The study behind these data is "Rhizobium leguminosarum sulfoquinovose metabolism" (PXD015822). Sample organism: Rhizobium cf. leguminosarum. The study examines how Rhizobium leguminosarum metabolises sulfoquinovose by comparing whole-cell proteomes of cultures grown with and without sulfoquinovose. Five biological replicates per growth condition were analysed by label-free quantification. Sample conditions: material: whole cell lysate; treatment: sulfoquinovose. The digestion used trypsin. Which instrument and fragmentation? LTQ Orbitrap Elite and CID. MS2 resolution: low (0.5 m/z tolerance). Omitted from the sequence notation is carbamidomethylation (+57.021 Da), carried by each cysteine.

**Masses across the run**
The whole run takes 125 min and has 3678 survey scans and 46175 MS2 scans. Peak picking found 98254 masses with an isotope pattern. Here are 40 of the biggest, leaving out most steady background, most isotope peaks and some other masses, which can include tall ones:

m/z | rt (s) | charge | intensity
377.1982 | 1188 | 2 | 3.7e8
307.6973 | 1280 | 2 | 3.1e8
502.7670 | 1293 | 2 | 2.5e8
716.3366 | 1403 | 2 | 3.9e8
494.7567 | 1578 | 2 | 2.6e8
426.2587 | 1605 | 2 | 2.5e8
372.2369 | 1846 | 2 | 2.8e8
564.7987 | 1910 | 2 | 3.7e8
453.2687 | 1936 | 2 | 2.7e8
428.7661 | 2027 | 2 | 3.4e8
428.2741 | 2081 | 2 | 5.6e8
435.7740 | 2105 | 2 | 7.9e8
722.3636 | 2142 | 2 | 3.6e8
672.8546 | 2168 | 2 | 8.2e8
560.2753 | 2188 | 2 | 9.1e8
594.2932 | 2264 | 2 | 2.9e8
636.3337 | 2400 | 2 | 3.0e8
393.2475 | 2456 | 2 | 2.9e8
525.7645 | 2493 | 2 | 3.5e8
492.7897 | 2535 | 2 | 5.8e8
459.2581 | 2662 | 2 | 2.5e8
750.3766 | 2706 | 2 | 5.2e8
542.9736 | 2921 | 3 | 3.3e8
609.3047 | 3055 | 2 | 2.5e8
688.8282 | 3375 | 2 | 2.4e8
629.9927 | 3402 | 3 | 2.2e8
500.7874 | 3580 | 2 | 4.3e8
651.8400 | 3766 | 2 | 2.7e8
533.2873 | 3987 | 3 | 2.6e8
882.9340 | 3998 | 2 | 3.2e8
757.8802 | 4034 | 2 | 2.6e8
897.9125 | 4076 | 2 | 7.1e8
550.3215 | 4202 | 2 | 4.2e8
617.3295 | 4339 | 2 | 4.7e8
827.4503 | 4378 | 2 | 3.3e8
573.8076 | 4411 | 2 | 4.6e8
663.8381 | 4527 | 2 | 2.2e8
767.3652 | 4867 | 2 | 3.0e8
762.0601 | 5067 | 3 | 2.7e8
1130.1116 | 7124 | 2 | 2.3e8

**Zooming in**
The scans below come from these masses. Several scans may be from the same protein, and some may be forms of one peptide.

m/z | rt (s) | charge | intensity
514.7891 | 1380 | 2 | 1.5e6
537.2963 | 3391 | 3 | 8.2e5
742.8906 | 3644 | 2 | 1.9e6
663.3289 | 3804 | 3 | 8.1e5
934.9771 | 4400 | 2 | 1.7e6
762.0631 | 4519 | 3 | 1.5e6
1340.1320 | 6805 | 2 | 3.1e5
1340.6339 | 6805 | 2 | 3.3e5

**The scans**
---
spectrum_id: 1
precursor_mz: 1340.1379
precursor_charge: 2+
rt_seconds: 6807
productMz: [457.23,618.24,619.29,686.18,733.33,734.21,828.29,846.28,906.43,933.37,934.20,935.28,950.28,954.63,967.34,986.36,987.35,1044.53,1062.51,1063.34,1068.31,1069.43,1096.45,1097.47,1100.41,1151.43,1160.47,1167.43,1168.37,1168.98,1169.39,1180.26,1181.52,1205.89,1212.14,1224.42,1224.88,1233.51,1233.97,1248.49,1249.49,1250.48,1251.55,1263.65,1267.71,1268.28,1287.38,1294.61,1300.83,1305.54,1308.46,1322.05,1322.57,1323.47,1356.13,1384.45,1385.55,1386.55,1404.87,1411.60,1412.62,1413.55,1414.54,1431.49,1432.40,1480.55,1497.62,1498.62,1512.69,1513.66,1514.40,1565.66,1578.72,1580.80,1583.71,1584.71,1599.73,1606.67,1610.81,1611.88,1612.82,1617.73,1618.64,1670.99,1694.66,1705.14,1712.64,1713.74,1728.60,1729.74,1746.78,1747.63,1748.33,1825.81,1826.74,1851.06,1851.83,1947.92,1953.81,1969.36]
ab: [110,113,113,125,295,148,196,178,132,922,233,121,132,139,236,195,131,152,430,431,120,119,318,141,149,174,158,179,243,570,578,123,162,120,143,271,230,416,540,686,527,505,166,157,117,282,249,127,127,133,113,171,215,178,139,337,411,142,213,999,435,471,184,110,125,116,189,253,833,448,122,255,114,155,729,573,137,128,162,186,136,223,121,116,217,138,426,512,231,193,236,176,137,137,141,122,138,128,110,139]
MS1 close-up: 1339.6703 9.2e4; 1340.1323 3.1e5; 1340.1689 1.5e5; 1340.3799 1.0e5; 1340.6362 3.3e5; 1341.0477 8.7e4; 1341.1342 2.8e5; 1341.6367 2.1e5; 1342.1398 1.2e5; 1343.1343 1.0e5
Peptide: VNPAVEDELEATYWESLDQMLAR, 99%
Source protein: D-glycerate dehydrogenase (HLI17_28045, A0A7Y2W885, Rhizobium laguerreae)
Identified fragments: {"618.24": "y5", "733.33": "y6", "846.28": "y7", "933.37": "y8", "1062.51": "y9", "1248.49": "y10", "1411.60": "y11", "1512.69": "y12", "1583.71": "y13", "1712.64": "y14", "1825.81": "y15", "1233.97": "y21^2", "967.34": "b9", "1096.45": "b10", "1167.43": "b11", "1431.49": "b13", "1617.73": "b14", "1746.78": "b15", "1565.66": "y13-H2O", "1413.55": "b13-H2O", "1599.73": "b14-H2O", "734.21": "y6 isotope", "934.20": "y8 isotope", "1097.47": "b10 isotope", "1249.49": "y10 isotope", "1412.62": "y11 isotope", "1513.66": "y12 isotope", "1584.71": "y13 isotope", "1618.64": "b14 isotope", "1713.74": "y14 isotope", "1747.63": "b15 isotope", "1826.74": "y15 isotope"}

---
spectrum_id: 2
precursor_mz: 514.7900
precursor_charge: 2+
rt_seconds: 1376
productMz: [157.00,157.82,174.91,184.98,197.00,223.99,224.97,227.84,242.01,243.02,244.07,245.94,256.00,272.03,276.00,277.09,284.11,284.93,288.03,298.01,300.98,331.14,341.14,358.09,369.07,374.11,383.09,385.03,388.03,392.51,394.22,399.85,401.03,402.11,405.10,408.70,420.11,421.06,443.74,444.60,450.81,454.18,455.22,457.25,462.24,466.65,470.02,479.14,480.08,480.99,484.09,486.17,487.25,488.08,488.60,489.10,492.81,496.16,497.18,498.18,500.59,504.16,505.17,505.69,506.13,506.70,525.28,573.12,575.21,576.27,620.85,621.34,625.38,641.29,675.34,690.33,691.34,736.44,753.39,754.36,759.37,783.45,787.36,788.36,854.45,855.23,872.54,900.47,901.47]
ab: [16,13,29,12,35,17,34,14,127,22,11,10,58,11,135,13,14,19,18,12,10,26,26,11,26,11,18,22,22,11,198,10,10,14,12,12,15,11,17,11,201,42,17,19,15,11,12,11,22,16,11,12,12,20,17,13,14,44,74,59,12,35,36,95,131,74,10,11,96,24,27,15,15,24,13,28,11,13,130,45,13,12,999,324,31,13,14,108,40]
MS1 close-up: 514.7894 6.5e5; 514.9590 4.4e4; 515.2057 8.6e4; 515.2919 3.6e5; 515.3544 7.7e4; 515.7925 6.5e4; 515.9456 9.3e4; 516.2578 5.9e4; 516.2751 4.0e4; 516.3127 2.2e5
Peptide: KLPDAVETR, 99%
Source protein: D-glycerate dehydrogenase (HLI17_28045, A0A7Y2W885, Rhizobium laguerreae)
Identified fragments: {"174.91": "y1", "276.00": "y2", "504.16": "y4", "575.21": "y5", "690.33": "y6", "787.36": "y7", "394.22": "y7^2", "900.47": "y8", "450.81": "y8^2", "242.01": "b2", "454.18": "b4", "753.39": "b7", "854.45": "b8", "388.03": "y3-NH3", "224.97": "b2-NH3", "497.18": "a5", "505.69": "precursor-H2O^2", "455.22": "b4 isotope", "576.27": "y5 isotope", "691.34": "y6 isotope", "754.36": "b7 isotope", "788.36": "y7 isotope", "901.47": "y8 isotope"}

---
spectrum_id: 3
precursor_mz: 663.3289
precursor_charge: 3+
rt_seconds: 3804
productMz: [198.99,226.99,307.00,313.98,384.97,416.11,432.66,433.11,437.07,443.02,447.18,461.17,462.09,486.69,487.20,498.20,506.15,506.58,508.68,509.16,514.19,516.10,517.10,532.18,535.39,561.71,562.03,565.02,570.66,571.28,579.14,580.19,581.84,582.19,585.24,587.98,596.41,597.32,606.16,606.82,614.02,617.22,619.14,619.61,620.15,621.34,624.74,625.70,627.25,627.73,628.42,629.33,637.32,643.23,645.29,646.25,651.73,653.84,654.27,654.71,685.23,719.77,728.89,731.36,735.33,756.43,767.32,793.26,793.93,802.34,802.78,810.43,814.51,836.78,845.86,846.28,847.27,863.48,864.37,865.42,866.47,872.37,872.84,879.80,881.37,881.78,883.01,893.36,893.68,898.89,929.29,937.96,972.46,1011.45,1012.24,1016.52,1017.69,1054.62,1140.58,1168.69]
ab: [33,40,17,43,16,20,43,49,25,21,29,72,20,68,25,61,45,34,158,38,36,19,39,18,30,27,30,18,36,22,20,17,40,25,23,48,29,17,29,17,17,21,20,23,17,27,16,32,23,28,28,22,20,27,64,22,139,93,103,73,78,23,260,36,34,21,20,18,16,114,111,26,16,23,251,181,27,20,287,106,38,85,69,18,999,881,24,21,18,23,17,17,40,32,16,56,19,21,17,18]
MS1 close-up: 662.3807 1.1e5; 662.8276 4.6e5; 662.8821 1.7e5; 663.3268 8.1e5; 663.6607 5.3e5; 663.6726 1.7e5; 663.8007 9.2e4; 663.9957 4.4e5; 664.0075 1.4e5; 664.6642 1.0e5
Peptide: LIASFSN(deam)GTDHIDVEAAAR, 90%
Source protein: D-glycerate dehydrogenase (HLI17_28045, A0A7Y2W885, Rhizobium laguerreae)
Identified fragments: {"731.36": "y7", "728.89": "y14^2", "802.34": "y15^2", "845.86": "y16^2", "881.37": "y17^2", "872.37": "b17^2 or y17-H2O^2"}

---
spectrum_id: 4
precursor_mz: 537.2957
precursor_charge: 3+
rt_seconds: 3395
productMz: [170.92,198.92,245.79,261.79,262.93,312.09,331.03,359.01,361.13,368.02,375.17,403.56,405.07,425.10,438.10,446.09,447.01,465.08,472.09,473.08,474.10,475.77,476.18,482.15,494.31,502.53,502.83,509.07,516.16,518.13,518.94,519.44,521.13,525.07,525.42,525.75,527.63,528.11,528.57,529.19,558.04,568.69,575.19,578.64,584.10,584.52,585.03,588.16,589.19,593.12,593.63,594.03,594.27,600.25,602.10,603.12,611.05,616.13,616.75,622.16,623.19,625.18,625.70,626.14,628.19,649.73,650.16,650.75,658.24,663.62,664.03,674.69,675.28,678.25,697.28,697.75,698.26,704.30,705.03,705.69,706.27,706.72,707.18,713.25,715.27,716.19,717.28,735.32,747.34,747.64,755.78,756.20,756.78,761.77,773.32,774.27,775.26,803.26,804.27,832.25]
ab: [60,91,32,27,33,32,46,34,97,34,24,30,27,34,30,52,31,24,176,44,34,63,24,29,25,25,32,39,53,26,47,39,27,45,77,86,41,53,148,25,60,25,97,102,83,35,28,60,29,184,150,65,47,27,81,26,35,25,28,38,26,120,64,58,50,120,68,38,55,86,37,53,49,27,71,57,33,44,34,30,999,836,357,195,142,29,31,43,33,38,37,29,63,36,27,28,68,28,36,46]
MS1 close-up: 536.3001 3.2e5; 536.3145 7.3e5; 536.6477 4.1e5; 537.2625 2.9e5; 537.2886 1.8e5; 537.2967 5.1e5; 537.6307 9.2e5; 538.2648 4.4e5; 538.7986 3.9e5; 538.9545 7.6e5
Peptide: VVLLPHMSSATIEGR, 95%
Source protein: D-glycerate dehydrogenase (HLI17_28045, A0A7Y2W885, Rhizobium laguerreae)
Identified fragments: {"361.13": "y3", "575.19": "y5", "593.12": "y11^2", "649.73": "y12^2", "706.27": "y13^2", "198.92": "b2", "312.09": "b3", "625.18": "b12^2", "715.27": "y7-H2O", "716.19": "y7-H2O isotope"}

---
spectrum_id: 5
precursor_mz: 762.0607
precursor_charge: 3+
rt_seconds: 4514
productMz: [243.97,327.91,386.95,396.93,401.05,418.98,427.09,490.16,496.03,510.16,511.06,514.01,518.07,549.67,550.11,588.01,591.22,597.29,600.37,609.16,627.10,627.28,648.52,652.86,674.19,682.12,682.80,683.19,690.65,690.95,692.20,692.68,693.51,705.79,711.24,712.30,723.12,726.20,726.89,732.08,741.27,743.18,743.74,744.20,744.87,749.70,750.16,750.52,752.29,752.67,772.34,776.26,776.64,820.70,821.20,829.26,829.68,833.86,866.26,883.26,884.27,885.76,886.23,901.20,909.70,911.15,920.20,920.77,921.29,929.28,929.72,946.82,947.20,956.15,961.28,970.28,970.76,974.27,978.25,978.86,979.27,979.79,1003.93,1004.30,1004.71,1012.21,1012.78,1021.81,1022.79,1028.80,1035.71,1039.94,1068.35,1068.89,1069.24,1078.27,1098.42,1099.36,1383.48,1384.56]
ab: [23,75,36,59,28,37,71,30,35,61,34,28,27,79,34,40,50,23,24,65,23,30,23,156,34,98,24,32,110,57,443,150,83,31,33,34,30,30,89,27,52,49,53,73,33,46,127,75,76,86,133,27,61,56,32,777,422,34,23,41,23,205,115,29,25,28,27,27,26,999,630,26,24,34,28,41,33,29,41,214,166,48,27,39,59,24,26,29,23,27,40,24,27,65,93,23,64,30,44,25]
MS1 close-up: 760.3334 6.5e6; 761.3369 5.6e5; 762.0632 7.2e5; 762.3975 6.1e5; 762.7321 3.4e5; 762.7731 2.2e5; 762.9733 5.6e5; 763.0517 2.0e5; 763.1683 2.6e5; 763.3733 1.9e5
Peptide: VDIVSINCPSTPATFHLVSAR, 99%
Source protein: D-glycerate dehydrogenase (HLI17_28045, A0A7Y2W885, Rhizobium laguerreae)
Identified fragments: {"682.12": "y6", "829.26": "y7", "1098.42": "y10", "549.67": "y10^2", "1383.48": "y13", "692.20": "y13^2", "772.34": "y14^2", "829.68": "y15^2", "885.76": "y16^2", "929.28": "y17^2", "978.86": "y18^2", "652.86": "y18^3", "690.65": "y19^3", "327.91": "b3", "427.09": "b4", "514.01": "b5", "627.28": "b6", "741.27": "b7", "901.20": "b8", "1099.36": "y10 isotope", "1384.56": "y13 isotope"}

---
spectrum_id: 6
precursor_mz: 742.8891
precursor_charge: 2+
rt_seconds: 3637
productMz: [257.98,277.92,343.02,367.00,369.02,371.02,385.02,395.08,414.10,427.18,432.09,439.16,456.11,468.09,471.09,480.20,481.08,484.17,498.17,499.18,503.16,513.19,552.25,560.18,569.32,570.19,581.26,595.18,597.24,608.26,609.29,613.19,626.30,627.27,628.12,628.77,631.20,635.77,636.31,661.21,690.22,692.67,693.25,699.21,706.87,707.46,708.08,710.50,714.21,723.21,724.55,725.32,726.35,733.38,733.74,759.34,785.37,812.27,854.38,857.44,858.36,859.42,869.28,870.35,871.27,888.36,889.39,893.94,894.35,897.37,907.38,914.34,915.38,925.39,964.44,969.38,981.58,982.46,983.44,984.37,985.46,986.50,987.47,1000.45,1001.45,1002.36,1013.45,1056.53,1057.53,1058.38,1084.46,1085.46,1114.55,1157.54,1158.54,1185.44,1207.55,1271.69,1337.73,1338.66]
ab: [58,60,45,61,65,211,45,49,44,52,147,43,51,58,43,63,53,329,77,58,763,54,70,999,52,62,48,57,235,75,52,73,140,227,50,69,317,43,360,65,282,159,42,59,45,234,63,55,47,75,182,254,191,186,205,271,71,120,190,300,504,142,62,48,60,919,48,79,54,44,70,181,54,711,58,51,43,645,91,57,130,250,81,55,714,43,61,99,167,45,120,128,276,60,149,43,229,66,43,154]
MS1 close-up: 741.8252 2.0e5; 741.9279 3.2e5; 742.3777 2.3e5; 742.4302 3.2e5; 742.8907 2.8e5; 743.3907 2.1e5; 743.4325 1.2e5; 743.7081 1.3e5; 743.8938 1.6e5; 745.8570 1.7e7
Peptide: IDAALIEQAGPQMK, 99%
Source protein: D-glycerate dehydrogenase (HLI17_28045, A0A7Y2W885, Rhizobium laguerreae)
Identified fragments: {"503.16": "y4", "560.18": "y5", "631.20": "y6", "759.34": "y7", "888.36": "y8", "1001.45": "y9", "1114.55": "y10", "628.77": "y12^2", "371.02": "b4", "484.17": "b5", "597.24": "b6", "726.35": "b7", "854.38": "b8", "925.39": "b9", "982.46": "b10", "1207.55": "b12", "1338.66": "b13", "613.19": "y6-H2O", "871.27": "y8-NH3", "907.38": "b9-H2O", "964.44": "b10-H2O", "456.11": "a5", "569.32": "a6", "733.74": "precursor-H2O^2", "889.39": "y8 isotope", "1002.36": "y9 isotope"}

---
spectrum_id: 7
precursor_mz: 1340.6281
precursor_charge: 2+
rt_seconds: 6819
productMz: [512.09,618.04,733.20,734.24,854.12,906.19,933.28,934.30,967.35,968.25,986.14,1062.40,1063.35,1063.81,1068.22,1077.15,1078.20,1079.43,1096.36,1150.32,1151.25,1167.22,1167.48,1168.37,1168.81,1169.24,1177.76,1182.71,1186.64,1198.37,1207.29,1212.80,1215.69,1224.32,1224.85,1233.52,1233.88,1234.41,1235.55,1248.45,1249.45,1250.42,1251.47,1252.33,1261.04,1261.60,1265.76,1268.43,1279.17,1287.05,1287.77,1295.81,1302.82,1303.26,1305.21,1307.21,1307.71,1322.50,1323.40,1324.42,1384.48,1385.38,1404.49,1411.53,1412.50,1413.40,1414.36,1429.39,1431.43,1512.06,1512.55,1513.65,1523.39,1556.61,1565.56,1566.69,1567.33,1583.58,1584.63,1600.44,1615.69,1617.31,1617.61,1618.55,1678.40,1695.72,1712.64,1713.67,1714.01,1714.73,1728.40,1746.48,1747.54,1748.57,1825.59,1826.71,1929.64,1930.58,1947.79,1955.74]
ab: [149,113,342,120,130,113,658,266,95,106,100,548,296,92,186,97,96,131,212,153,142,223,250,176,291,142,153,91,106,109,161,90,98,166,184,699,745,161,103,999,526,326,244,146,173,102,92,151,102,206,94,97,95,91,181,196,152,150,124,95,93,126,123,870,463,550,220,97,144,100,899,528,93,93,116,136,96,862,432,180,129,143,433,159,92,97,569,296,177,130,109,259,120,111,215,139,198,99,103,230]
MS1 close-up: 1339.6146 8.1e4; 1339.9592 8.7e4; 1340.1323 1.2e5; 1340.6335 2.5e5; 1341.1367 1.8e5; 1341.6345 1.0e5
Peptide: VNPAVEDELEATYWESLDQMLAR isolated at M+1, 95%
Source protein: D-glycerate dehydrogenase (HLI17_28045, A0A7Y2W885, Rhizobium laguerreae)
Identified fragments: {"733.20": "y6", "933.28": "y8", "1062.40": "y9", "1248.45": "y10", "1411.53": "y11", "1512.55": "y12", "1583.58": "y13", "1712.64": "y14", "1825.59": "y15", "1233.88": "y21^2", "854.12": "b8", "967.35": "b9", "1096.36": "b10", "1167.48": "b11", "1268.43": "b12", "1431.43": "b13", "1617.61": "b14", "1565.56": "y13-H2O", "1079.43": "b10-NH3", "1150.32": "b11-NH3", "1929.64": "b17-NH3", "734.24": "y6 isotope", "934.30": "y8 isotope", "1063.35": "y9 isotope", "1168.37": "b11 isotope", "1249.45": "y10 isotope", "1412.50": "y11 isotope", "1513.65": "y12 isotope", "1584.63": "y13 isotope", "1618.55": "b14 isotope", "1713.67": "y14 isotope", "1826.71": "y15 isotope", "1930.58": "b17-NH3 isotope"}

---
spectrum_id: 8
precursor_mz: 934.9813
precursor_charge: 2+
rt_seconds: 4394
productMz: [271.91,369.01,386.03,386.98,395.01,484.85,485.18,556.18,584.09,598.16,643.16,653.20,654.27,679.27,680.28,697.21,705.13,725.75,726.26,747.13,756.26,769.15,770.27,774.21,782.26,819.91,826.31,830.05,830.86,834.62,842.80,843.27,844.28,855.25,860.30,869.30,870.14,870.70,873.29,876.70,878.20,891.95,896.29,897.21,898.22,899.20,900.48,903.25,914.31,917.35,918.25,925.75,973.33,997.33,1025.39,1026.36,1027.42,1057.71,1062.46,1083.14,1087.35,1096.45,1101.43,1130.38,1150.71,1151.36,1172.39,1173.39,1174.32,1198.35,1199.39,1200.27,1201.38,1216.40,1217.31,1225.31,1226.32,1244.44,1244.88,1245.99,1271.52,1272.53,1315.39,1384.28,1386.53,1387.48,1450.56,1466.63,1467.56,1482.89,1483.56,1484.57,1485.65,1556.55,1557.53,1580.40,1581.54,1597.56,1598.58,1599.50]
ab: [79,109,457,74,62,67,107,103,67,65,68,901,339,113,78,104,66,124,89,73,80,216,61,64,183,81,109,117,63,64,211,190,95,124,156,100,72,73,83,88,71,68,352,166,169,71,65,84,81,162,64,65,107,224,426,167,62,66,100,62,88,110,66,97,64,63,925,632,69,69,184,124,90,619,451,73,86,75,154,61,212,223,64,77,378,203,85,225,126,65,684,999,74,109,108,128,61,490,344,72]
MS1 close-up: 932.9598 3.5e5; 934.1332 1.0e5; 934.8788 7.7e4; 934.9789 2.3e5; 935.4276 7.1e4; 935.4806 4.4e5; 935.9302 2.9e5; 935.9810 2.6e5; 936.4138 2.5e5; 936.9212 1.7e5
Peptide: IAGAGLDVFENEPAVNPR, 99%
Source protein: D-glycerate dehydrogenase (HLI17_28045, A0A7Y2W885, Rhizobium laguerreae)
Identified fragments: {"271.91": "y2", "386.03": "y3", "485.18": "y4", "556.18": "y5", "653.20": "y6", "782.26": "y7", "896.29": "y8", "1025.39": "y9", "1172.39": "y10", "1271.52": "y11", "1386.53": "y12", "1556.55": "y14", "842.80": "y16^2", "598.16": "b7", "697.21": "b8", "973.33": "b10", "1087.35": "b11", "1216.40": "b12", "1483.56": "b15", "1597.56": "b16", "369.01": "y3-NH3", "869.30": "y17-H2O^2", "679.27": "b8-H2O", "826.31": "b9-H2O", "1198.35": "b12-H2O", "1199.39": "b12-NH3", "1466.63": "b15-NH3", "925.75": "precursor-H2O^2", "386.98": "y3 isotope", "654.27": "y6 isotope", "897.21": "y8 isotope", "1026.36": "y9 isotope", "1173.39": "y10 isotope", "1200.27": "b12-NH3 isotope", "1217.31": "b12 isotope", "1387.48": "y12 isotope", "1467.56": "b15-NH3 isotope", "1557.53": "y14 isotope", "1598.58": "b16 isotope"}

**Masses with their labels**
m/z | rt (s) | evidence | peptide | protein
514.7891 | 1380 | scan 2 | KLPDAVETR | D-glycerate dehydrogenase (A0A7Y2W885)
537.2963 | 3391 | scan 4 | VVLLPHMSSATIEGR | D-glycerate dehydrogenase (A0A7Y2W885)
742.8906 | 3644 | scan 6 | IDAALIEQAGPQMK | D-glycerate dehydrogenase (A0A7Y2W885)
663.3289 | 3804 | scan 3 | LIASFSN(deam)GTDHIDVEAAAR | D-glycerate dehydrogenase (A0A7Y2W885)
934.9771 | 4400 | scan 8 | IAGAGLDVFENEPAVNPR | D-glycerate dehydrogenase (A0A7Y2W885)
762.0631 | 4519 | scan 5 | VDIVSINCPSTPATFHLVSAR | D-glycerate dehydrogenase (A0A7Y2W885)
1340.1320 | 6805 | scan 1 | VNPAVEDELEATYWESLDQMLAR | D-glycerate dehydrogenase (A0A7Y2W885)
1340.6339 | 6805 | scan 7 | VNPAVEDELEATYWESLDQMLAR isolated at M+1 | D-glycerate dehydrogenase (A0A7Y2W885)

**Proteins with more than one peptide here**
- Scans 1, 2, 3, 4, 5, 6, 7 and 8: 7 peptides of D-glycerate dehydrogenase (HLI17_28045, A0A7Y2W885, Rhizobium laguerreae). These scans cover residues 14-22, 61-93, 187-230, 264-281 and 291-305 of its 333 residues.